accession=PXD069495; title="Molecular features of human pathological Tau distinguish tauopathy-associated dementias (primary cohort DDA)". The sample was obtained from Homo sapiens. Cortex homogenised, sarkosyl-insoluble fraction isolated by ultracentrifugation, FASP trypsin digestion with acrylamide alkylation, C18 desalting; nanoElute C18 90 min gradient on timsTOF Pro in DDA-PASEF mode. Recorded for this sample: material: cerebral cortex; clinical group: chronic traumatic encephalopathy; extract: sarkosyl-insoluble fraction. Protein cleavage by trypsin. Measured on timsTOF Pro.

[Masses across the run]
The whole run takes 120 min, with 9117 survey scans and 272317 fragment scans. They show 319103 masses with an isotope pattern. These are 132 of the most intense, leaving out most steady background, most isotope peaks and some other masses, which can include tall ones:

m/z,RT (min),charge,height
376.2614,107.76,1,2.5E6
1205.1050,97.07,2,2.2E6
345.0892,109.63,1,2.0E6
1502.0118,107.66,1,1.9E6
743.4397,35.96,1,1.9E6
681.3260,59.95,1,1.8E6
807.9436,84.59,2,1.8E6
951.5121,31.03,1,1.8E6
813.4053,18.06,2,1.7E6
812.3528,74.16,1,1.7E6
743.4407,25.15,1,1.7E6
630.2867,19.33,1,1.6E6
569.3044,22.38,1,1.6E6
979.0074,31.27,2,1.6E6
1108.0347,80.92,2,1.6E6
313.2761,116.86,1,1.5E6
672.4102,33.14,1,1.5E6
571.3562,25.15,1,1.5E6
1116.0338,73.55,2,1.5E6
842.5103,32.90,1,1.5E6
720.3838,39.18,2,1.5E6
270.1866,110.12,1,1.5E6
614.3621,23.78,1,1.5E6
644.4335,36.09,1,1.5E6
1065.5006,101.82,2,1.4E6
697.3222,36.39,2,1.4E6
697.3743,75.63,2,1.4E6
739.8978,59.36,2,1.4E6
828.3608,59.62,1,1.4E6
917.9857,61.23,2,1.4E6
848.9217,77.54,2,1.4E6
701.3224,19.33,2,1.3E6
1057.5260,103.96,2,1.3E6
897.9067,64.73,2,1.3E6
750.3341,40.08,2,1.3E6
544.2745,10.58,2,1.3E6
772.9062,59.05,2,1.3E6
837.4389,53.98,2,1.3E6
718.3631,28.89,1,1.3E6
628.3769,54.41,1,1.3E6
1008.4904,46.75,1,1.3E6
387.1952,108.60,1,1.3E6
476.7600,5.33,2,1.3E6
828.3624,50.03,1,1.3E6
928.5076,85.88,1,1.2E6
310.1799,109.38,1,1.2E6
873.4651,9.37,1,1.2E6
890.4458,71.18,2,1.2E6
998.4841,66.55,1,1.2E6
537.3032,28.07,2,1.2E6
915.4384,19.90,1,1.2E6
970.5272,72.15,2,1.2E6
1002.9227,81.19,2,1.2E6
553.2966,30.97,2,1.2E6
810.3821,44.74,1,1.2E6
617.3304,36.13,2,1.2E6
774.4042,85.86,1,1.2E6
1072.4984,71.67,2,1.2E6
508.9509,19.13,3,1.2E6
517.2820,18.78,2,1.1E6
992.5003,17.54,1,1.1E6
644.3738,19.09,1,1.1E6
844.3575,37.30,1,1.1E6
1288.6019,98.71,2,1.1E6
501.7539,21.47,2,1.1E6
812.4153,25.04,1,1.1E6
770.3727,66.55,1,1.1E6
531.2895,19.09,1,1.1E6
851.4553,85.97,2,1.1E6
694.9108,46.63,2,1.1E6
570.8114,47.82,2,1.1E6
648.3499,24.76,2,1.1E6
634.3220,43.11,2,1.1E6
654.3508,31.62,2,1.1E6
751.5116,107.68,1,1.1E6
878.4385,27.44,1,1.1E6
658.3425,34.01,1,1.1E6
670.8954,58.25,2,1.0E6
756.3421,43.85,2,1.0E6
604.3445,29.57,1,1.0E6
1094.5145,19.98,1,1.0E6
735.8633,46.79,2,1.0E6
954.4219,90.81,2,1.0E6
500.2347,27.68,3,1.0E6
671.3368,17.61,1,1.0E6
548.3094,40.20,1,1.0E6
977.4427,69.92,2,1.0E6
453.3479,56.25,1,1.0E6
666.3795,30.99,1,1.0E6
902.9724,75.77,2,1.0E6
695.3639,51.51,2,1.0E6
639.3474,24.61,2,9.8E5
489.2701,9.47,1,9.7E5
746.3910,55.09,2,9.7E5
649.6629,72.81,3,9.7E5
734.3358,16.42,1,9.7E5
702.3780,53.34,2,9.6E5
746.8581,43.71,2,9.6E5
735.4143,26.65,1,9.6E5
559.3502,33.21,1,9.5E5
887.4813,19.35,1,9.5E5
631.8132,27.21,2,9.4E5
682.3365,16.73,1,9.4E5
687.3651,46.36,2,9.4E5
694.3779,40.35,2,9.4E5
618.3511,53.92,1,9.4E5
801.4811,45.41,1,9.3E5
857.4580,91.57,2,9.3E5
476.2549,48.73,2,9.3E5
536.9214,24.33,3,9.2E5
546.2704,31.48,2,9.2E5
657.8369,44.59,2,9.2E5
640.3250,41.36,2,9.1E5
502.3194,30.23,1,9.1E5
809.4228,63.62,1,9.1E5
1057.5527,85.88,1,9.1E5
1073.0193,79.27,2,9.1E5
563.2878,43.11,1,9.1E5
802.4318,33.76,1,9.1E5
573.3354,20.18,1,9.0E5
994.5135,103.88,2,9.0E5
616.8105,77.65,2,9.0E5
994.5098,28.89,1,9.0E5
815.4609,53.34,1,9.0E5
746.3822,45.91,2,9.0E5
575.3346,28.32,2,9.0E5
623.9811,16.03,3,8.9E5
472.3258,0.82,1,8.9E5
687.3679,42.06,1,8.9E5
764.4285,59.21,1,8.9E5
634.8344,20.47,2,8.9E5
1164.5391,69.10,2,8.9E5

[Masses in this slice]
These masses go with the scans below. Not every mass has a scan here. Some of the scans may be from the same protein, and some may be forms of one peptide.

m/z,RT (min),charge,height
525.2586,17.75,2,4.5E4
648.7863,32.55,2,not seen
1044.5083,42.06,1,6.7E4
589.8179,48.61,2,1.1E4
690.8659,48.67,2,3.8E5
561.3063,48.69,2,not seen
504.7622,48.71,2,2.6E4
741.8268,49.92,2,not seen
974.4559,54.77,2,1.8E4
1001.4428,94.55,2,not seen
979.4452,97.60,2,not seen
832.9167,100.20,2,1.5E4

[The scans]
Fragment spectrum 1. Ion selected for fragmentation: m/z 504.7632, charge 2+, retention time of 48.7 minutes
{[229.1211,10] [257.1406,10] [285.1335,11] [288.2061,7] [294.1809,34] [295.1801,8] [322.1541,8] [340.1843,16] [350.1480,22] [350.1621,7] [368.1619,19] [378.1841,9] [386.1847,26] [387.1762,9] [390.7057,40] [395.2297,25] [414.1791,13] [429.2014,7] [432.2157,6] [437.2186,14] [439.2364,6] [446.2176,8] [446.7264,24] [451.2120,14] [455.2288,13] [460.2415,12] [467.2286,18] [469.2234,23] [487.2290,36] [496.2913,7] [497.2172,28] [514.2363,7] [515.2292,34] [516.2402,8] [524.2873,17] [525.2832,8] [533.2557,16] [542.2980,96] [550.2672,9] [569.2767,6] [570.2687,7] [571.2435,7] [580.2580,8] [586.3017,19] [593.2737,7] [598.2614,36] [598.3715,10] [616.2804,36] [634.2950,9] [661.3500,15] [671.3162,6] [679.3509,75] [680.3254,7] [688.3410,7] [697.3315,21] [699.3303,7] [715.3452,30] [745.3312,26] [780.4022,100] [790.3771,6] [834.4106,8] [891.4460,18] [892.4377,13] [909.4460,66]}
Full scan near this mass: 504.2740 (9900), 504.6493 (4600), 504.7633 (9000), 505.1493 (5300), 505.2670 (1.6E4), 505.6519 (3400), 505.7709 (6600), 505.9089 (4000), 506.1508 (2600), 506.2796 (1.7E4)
Fragment assignments: {"229.1211": "b2", "257.1406": "int(HF-28)", "285.1335": "int(HF)", "294.1809": "y2", "340.1843": "y5^2+", "386.1847": "int(THF)", "390.7057": "y6^2+", "395.2297": "y3", "446.2176": "y7-18^2+", "455.2288": "y7^2+", "467.2286": "b4", "487.2290": "int(THFT)", "515.2292": "int(ETHF)", "524.2873": "y4-18", "533.2557": "int(HFTF)", "542.2980": "y4", "661.3500": "y5-18", "679.3509": "y5", "697.3315": "b6-18", "715.3452": "b6", "780.4022": "y6", "891.4460": "y7-18", "892.4377": "y7-17", "909.4460": "y7"}
Proposed sequence: VETHFTFK (very strong, 99%)

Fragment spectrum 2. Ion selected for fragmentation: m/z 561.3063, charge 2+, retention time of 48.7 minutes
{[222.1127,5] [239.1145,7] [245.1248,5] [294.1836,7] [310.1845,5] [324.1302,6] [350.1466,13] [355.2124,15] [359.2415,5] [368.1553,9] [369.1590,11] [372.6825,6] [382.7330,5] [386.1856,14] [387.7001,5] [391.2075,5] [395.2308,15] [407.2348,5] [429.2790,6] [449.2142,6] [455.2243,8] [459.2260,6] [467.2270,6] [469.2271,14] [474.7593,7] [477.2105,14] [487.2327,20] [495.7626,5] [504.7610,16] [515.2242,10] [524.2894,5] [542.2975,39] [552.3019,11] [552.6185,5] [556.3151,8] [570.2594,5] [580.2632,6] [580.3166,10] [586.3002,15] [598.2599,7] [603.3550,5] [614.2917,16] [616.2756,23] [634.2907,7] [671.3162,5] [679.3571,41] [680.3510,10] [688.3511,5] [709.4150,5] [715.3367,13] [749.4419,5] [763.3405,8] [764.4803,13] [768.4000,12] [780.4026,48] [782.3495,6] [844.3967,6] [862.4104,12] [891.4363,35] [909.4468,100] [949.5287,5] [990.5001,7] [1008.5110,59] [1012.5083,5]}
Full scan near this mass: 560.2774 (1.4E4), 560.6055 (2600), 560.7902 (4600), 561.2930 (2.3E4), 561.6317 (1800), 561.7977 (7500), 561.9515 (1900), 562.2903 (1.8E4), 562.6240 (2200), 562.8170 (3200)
Against scan 1, the neutral mass is about 113.09 Da heavier. Recurring here: scan 1's y2, y3, y4, y5, y6, y7 and y7^2+. Shifted by that mass: scan 1's b4 to 580.3166 (b5 here).
Fragment assignments: {"239.1145": "int(TH)", "294.1836": "y2", "350.1466": "int(ETH-18)", "368.1553": "int(ETH)", "386.1856": "int(THF)", "395.2308": "y3", "455.2243": "y7^2+", "467.2270": "int(VETH)", "487.2327": "int(THFT)", "495.7626": "y8-18^2+", "504.7610": "y8^2+", "515.2242": "int(ETHF)", "524.2894": "y4-18", "542.2975": "y4", "552.3019": "precursor-18^2+", "580.3166": "b5", "679.3571": "y5", "780.4026": "y6", "891.4363": "y7-18", "909.4468": "y7", "990.5001": "y8-18", "1008.5110": "y8"}
Proposed sequence: IVETHFTFK (very strong, 99%)

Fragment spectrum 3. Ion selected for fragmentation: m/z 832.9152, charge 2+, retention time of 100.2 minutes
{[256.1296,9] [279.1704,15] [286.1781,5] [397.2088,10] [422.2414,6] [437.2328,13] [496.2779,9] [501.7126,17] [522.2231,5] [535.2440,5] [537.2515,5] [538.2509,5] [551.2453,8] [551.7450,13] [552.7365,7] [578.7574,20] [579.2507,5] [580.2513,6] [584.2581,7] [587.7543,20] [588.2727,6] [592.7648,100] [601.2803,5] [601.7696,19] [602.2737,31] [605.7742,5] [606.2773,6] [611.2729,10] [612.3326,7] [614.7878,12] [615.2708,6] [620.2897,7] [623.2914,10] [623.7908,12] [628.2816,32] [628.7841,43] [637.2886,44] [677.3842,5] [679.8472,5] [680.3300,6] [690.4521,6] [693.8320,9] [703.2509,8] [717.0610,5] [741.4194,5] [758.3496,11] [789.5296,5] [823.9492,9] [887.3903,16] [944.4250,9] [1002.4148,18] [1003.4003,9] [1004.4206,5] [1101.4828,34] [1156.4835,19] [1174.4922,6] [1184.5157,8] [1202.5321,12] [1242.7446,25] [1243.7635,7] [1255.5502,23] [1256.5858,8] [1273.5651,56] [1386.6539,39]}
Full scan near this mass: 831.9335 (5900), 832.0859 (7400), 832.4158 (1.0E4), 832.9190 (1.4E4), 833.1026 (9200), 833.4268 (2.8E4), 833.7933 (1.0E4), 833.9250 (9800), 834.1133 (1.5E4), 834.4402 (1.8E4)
Fragment assignments: {"279.1704": "y2", "286.1781": "int(TAI)", "437.2328": "b3", "501.7126": "b7^2+", "551.2453": "b8^2+", "592.7648": "b9-18^2+", "601.7696": "b9^2+", "611.2729": "b4", "628.2816": "b10-18^2+", "628.7841": "b10-18^2+ M+1", "637.2886": "b10^2+", "693.8320": "b11^2+", "758.3496": "b5", "887.3903": "b6", "1002.4148": "b7", "1101.4828": "b8", "1184.5157": "b9-18", "1202.5321": "b9", "1255.5502": "b10-18", "1273.5651": "b10", "1386.6539": "b11"}
Proposed sequence: WIHC[+71.0371]FEDVTAIIF (very strong, 99%)

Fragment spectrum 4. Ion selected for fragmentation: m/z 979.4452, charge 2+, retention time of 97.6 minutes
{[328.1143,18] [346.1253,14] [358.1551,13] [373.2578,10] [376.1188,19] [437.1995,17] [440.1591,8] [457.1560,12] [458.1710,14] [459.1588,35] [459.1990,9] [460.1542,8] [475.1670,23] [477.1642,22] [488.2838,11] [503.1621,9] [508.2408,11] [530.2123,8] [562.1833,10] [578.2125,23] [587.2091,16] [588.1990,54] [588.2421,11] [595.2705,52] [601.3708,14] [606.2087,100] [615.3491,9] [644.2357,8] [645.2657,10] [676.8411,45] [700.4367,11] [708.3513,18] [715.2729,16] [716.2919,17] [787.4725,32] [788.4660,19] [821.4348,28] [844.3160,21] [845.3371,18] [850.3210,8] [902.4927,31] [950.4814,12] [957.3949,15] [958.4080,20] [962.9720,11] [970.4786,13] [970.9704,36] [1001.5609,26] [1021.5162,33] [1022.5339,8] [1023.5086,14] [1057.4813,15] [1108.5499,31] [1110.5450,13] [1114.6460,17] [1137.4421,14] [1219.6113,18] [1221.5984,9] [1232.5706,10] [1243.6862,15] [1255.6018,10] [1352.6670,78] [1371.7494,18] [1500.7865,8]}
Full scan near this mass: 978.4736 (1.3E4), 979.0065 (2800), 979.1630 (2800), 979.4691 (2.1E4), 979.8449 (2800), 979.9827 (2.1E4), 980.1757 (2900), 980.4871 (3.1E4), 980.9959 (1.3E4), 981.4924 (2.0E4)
Fragment assignments: {"328.1143": "int(EDT-18)", "346.1253": "int(EDT)", "376.1188": "b3", "437.1995": "y3", "459.1588": "b4-18", "475.1670": "int(EDTE)", "477.1642": "b4", "508.2408": "y4", "578.2125": "a5", "588.1990": "b5-18", "595.2705": "y5", "606.2087": "b5", "676.8411": "y12^2+", "708.3513": "y6", "821.4348": "y7", "850.3210": "b7", "950.4814": "y8", "1021.5162": "y9", "1108.5499": "y10", "1137.4421": "b10", "1255.6018": "y11", "1352.6670": "y12"}
Proposed sequence: MEDTEPFSAELLSAMMR (very strong, 99%)
Likely also present: GHYTEGAELVDSVLDVVR (2+), giving y3 373.2578, b4 459.1990, y4 488.2838, b5 588.2421, y5 601.3708, b6 645.2657, y6 700.4367, y7 787.4725, b8 845.3371, y8 902.4927, y9 1001.5609, y10 1114.6460, y11 1243.6862, y13 1371.7494, y14 1500.7865

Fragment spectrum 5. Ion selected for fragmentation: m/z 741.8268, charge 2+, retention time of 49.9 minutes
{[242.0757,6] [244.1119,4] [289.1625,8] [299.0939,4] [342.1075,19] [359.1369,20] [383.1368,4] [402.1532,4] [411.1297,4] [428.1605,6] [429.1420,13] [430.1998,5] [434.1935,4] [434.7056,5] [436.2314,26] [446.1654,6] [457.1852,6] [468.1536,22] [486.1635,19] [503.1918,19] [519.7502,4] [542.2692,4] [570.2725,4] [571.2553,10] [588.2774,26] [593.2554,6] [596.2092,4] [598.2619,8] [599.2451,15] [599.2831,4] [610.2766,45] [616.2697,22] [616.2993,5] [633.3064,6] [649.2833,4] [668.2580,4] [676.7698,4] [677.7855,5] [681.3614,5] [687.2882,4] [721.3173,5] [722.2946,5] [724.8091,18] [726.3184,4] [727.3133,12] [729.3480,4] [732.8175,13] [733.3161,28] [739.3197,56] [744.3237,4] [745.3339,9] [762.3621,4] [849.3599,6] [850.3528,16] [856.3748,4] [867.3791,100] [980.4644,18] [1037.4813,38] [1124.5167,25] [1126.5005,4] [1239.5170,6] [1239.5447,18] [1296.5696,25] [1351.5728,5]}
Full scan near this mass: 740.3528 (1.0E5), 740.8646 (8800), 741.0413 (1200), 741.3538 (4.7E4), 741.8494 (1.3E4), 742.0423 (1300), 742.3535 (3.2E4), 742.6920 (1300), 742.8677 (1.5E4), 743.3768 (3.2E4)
Fragment assignments: {"244.1119": "b2", "289.1625": "y2", "359.1369": "b3", "428.1605": "b4-18", "434.1935": "y6^2+", "436.2314": "y3", "446.1654": "b4", "503.1918": "b5", "588.2774": "a6", "593.2554": "y4-17", "598.2619": "b6-18", "610.2766": "y4", "616.2697": "b6", "721.3173": "y5-18", "722.2946": "y5-17", "726.3184": "b7-18", "727.3133": "b7-17", "732.8175": "precursor-18^2+", "733.3161": "precursor-17^2+", "739.3197": "y5", "744.3237": "b7", "849.3599": "y6-18", "850.3528": "y6-17", "867.3791": "y6", "980.4644": "y7", "1037.4813": "y8", "1124.5167": "y9", "1239.5447": "y10", "1296.5696": "y11"}
Proposed sequence: WGDSGIQEC[+71.0371]FNR (very strong, 99%)

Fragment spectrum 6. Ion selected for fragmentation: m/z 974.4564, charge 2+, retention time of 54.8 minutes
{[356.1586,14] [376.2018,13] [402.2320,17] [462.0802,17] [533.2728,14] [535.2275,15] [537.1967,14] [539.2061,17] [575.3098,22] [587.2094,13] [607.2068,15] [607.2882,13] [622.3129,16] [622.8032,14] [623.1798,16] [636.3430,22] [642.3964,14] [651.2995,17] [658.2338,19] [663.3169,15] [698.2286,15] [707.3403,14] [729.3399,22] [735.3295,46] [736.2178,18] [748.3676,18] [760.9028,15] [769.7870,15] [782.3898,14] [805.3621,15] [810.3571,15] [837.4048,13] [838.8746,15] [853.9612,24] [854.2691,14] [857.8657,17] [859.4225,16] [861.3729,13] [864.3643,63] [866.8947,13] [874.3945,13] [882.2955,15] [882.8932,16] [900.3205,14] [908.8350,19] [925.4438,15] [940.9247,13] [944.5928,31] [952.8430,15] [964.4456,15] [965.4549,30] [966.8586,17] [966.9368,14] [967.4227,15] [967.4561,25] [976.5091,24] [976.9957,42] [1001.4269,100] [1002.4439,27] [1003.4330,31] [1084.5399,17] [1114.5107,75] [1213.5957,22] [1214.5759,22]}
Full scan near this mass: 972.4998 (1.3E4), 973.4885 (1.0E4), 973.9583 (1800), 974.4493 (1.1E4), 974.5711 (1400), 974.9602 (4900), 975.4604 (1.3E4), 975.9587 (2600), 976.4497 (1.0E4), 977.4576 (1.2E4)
Fragment assignments: {"607.2882": "b11^2+", "729.3399": "b13^2+", "735.3295": "b7", "810.3571": "y13^2+", "838.8746": "y14^2+", "864.3643": "y7", "965.4549": "precursor-18^2+", "1001.4269": "y8", "1084.5399": "b10", "1114.5107": "y9", "1213.5957": "b11"}
Proposed sequence: ALSGYDQVLHEDETTNR (very strong, 99%)

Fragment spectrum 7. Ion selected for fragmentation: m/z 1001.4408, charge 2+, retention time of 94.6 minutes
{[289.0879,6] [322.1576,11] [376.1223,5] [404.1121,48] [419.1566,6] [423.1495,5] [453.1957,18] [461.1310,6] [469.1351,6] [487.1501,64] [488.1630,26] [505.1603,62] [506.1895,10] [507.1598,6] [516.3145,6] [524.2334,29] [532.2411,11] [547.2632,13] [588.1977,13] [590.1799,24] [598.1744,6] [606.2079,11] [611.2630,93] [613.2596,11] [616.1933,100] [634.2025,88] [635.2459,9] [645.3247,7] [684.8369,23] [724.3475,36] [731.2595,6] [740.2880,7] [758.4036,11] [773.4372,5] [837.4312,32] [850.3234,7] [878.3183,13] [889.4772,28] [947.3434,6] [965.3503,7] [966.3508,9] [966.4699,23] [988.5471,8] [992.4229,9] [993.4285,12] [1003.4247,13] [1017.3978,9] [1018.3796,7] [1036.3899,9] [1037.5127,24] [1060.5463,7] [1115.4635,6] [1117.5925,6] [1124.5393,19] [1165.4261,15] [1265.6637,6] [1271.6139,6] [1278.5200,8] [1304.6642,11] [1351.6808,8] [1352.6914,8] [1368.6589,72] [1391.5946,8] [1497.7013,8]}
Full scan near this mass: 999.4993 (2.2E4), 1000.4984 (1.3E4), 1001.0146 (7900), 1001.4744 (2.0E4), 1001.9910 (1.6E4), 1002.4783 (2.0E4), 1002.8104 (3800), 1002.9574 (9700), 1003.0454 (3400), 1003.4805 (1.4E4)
Fragment assignments: {"289.0879": "b2", "322.1576": "y2", "376.1223": "a3", "404.1121": "b3", "453.1957": "y3", "487.1501": "b4-18", "505.1603": "b4", "524.2334": "y4", "532.2411": "int(PFSAE)", "547.2632": "y5-64", "606.2079": "a5", "611.2630": "y5", "616.1933": "b5-18", "634.2025": "b5", "645.3247": "int(PFSAEL)", "684.8369": "y12^2+", "724.3475": "y6", "731.2595": "b6", "773.4372": "y7-64", "837.4312": "y7", "850.3234": "a7", "878.3183": "b7", "947.3434": "b8-18", "965.3503": "b8", "966.4699": "y8", "992.4229": "precursor-18^2+", "1018.3796": "b9-18", "1036.3899": "b9", "1037.5127": "y9", "1060.5463": "y10-64", "1124.5393": "y10", "1165.4261": "b10", "1271.6139": "y11", "1278.5200": "b11", "1304.6642": "y12-64", "1368.6589": "y12", "1391.5946": "b12", "1497.7013": "y13"}
Proposed sequence: [+27.9949]-MEDTEPFSAELLSAMM[+15.9949]R (moderate, 70%); [+27.9949]-MEDTEPFSAELLSAM[+15.9949]MR (very weak, 20%)
The doubt is over which residue is modified.

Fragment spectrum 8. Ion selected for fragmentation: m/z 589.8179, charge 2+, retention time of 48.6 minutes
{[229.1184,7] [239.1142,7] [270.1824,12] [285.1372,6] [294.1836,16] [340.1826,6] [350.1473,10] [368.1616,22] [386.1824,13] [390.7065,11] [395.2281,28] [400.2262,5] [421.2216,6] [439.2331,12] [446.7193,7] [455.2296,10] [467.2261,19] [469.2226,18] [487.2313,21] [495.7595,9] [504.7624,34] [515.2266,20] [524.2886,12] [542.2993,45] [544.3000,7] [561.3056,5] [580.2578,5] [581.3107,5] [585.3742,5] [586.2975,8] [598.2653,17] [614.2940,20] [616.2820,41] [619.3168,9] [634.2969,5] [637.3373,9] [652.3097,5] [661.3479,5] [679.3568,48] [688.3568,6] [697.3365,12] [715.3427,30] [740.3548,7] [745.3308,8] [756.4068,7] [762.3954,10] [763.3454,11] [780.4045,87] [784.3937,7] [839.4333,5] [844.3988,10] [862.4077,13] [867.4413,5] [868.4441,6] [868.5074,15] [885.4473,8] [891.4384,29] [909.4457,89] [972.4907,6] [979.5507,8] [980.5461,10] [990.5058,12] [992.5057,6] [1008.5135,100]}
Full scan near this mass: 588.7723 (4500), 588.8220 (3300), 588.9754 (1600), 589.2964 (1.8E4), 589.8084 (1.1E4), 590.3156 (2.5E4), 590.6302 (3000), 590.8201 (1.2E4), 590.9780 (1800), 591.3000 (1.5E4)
Compared with scan 2, this peptide measures about 57.02 Da heavier. Shared peaks include scan 2's y3, y4, y5, y6, y7, y7^2+, y8 and y8^2+. Moved by the same mass: scan 2's b5 to 637.3373 (b6 here).
Fragment assignments: {"229.1184": "int(VE)", "239.1142": "int(TH)", "270.1824": "b3", "285.1372": "int(HF)", "294.1836": "y2", "340.1826": "y5^2+", "386.1824": "int(THF)", "390.7065": "y6^2+", "395.2281": "y3", "446.7193": "y7-17^2+", "455.2296": "y7^2+", "467.2261": "int(VETH)", "487.2313": "int(THFT)", "495.7595": "y8-18^2+", "504.7624": "y8^2+", "515.2266": "int(ETHF)", "524.2886": "y4-18", "542.2993": "y4", "561.3056": "y9^2+", "619.3168": "b6-18", "637.3373": "b6", "661.3479": "y5-18", "679.3568": "y5", "756.4068": "a7", "762.3954": "y6-18", "780.4045": "y6", "784.3937": "b7", "867.4413": "b8-18", "885.4473": "b8", "891.4384": "y7-18", "909.4457": "y7", "990.5058": "y8-18", "1008.5135": "y8"}
Proposed sequence: GIVETHFTFK (very strong, 99%)

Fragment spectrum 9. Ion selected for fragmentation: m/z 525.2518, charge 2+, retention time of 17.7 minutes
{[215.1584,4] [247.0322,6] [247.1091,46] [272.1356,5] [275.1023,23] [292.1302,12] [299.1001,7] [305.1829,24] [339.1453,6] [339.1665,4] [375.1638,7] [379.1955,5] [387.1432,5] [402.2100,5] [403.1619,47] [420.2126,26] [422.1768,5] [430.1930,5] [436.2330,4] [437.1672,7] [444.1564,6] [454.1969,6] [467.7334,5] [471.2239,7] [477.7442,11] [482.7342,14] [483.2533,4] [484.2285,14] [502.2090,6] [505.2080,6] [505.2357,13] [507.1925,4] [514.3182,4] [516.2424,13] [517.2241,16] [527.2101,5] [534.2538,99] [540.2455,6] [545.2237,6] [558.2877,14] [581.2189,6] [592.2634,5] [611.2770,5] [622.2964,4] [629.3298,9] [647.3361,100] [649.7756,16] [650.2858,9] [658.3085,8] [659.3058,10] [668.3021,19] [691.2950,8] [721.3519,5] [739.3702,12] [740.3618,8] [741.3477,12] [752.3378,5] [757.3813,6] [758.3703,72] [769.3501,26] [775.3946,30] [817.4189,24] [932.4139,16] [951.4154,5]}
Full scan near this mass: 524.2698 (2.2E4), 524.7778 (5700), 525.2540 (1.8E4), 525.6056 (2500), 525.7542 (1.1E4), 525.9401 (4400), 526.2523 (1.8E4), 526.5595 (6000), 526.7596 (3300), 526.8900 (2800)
Fragment assignments: {"247.1091": "a2", "275.1023": "b2", "292.1302": "int(YQ)", "305.1829": "y3", "375.1638": "a3", "379.1955": "y7-18^2+", "403.1619": "b3", "420.2126": "y4", "430.1930": "int(LNDS)", "471.2239": "int(QLND)", "516.2424": "b4", "517.2241": "y5-17", "534.2538": "y5", "629.3298": "y6-18", "647.3361": "y6", "757.3813": "y7-18", "758.3703": "y7-17", "775.3946": "y7"}
Proposed sequence: [-18.0106]-EYQLNDSAK (moderate, 75%)

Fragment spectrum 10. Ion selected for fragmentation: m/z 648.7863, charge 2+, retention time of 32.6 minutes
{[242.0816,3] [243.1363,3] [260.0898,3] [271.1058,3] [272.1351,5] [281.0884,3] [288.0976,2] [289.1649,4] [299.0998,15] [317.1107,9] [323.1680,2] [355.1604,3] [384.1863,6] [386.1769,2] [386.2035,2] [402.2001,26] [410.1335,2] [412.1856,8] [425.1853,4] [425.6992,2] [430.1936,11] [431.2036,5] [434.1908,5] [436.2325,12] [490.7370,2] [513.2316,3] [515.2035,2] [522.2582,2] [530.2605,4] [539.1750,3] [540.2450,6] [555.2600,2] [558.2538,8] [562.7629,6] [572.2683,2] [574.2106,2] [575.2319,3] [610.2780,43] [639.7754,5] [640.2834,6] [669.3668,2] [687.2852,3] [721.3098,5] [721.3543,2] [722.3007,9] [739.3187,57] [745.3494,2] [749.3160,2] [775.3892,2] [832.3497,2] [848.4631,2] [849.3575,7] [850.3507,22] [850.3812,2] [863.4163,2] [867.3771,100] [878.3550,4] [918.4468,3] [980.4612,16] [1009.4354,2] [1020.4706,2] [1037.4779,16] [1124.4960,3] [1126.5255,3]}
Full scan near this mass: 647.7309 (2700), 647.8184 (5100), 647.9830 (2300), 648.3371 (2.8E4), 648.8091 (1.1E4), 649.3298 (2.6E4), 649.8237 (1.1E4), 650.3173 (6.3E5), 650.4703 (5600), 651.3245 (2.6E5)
Relative to scan 5, this peptide measures about 186.08 Da lighter. The peaks in common include scan 5's y3, y4, y5, y6, y6^2+, y7, y8 and y9. Shifted by that mass: scan 5's b4 to 260.0898 (b3 here), b5 to 317.1107 (b4 here), b6 to 430.1936 (b5 here), b7 to 558.2538 (b6 here).
Fragment assignments: {"242.0816": "b3-18", "260.0898": "b3", "272.1351": "y2-17", "289.1649": "y2", "299.0998": "b4-18", "317.1107": "b4", "386.2035": "int(SGIQ)", "402.2001": "a5", "412.1856": "b5-18", "425.1853": "y6-18^2+", "430.1936": "b5", "434.1908": "y6^2+", "436.2325": "y3", "490.7370": "y7^2+", "530.2605": "a6", "540.2450": "b6-18", "558.2538": "b6", "562.7629": "y9^2+", "610.2780": "y4", "639.7754": "precursor-18^2+", "640.2834": "precursor-17^2+", "687.2852": "b7", "721.3098": "y5-18", "722.3007": "y5-17", "739.3187": "y5", "849.3575": "y6-18", "850.3507": "y6-17", "867.3771": "y6", "980.4612": "y7", "1020.4706": "y8-17", "1037.4779": "y8", "1124.4960": "y9"}
Proposed sequence: GDSGIQEC[+71.0371]FNR (very strong, 99%)

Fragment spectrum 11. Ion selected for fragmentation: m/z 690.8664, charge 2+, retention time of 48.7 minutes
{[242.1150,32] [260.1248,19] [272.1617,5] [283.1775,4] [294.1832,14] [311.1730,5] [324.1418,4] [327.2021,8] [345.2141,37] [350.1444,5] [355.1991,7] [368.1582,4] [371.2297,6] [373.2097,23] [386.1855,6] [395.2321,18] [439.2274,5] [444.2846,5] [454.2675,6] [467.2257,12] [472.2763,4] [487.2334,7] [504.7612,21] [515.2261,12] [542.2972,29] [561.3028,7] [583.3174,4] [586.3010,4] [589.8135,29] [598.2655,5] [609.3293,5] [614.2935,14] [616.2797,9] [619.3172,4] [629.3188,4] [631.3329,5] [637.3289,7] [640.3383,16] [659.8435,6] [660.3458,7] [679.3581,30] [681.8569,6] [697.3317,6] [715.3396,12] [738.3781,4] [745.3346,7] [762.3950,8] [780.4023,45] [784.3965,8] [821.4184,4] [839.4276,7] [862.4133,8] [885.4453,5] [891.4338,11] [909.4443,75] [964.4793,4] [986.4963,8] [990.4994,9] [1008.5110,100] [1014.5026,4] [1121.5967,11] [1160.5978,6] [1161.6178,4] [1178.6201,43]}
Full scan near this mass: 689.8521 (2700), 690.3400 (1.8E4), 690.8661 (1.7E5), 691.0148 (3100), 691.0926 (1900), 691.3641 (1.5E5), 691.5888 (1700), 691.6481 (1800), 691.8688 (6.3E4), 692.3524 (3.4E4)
Relative to scan 8, the neutral mass is about 202.10 Da heavier. The peaks in common include that scan's y3, y4, y5, y6, y7, y8, y8^2+ and y9^2+. Shifted by that mass: scan 8's b3 to 472.2763 (b5 here), b6 to 839.4276 (b8 here), b7 to 986.4963 (b9 here).
Fragment assignments: {"242.1150": "b3-18", "260.1248": "b3", "272.1617": "int(TGI)", "294.1832": "y2", "345.2141": "a4", "350.1444": "int(ETH-18)", "355.1991": "b4-18", "368.1582": "int(ETH)", "371.2297": "int(TGIV)", "373.2097": "b4", "386.1855": "int(THF)", "395.2321": "y3", "444.2846": "a5", "454.2675": "b5-18", "467.2257": "int(VETH)", "472.2763": "b5", "487.2334": "int(THFT)", "504.7612": "y8^2+", "515.2261": "int(ETHF)", "542.2972": "y4", "561.3028": "y9^2+", "583.3174": "b6-18", "589.8135": "y10^2+", "631.3329": "y11-18^2+", "640.3383": "y11^2+", "679.3581": "y5", "681.8569": "precursor-18^2+", "762.3950": "y6-18", "780.4023": "y6", "821.4184": "b8-18", "839.4276": "b8", "891.4338": "y7-18", "909.4443": "y7", "986.4963": "b9", "990.4994": "y8-18", "1008.5110": "y8", "1121.5967": "y9", "1160.5978": "y10-18", "1178.6201": "y10"}
Proposed sequence: TTGIVETHFTFK (very strong, 99%)

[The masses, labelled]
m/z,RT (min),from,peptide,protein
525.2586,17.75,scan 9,[-18.0106]-EYQLNDSAK (uncertain),"GNAO1, if the peptide is right"
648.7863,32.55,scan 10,GDSGIQEC[+71.0371]FNR,GNAO1
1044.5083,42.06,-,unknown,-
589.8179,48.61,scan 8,GIVETHFTFK,GNAO1 (or a close relative)
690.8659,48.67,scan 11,TTGIVETHFTFK,GNAO1 (or a close relative)
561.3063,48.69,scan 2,IVETHFTFK,GNAO1 (or a close relative)
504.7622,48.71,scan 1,VETHFTFK,GNAO1 (or a close relative)
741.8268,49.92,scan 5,WGDSGIQEC[+71.0371]FNR,GNAO1
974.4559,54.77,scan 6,ALSGYDQVLHEDETTNR,GNAO1
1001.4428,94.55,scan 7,[+27.9949]-MEDTEPFSAELLSAMM[+15.9949]R (site uncertain),GNAO1
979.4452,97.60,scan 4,MEDTEPFSAELLSAMMR,GNAO1
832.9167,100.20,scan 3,WIHC[+71.0371]FEDVTAIIF,GNAO1

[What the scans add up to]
- Scans 1, 2, 3, 4, 5, 6, 7, 8, 10 and 11: 9 peptides of Guanine nucleotide-binding protein G(o) subunit alpha (GNAO1, P09471). These scans cover residues 114-130, 132-143, 182-193, 212-224 and 227-243 of its 354 residues. 4 of the peptides could also come from a close relative. Scan 9 may belong here too.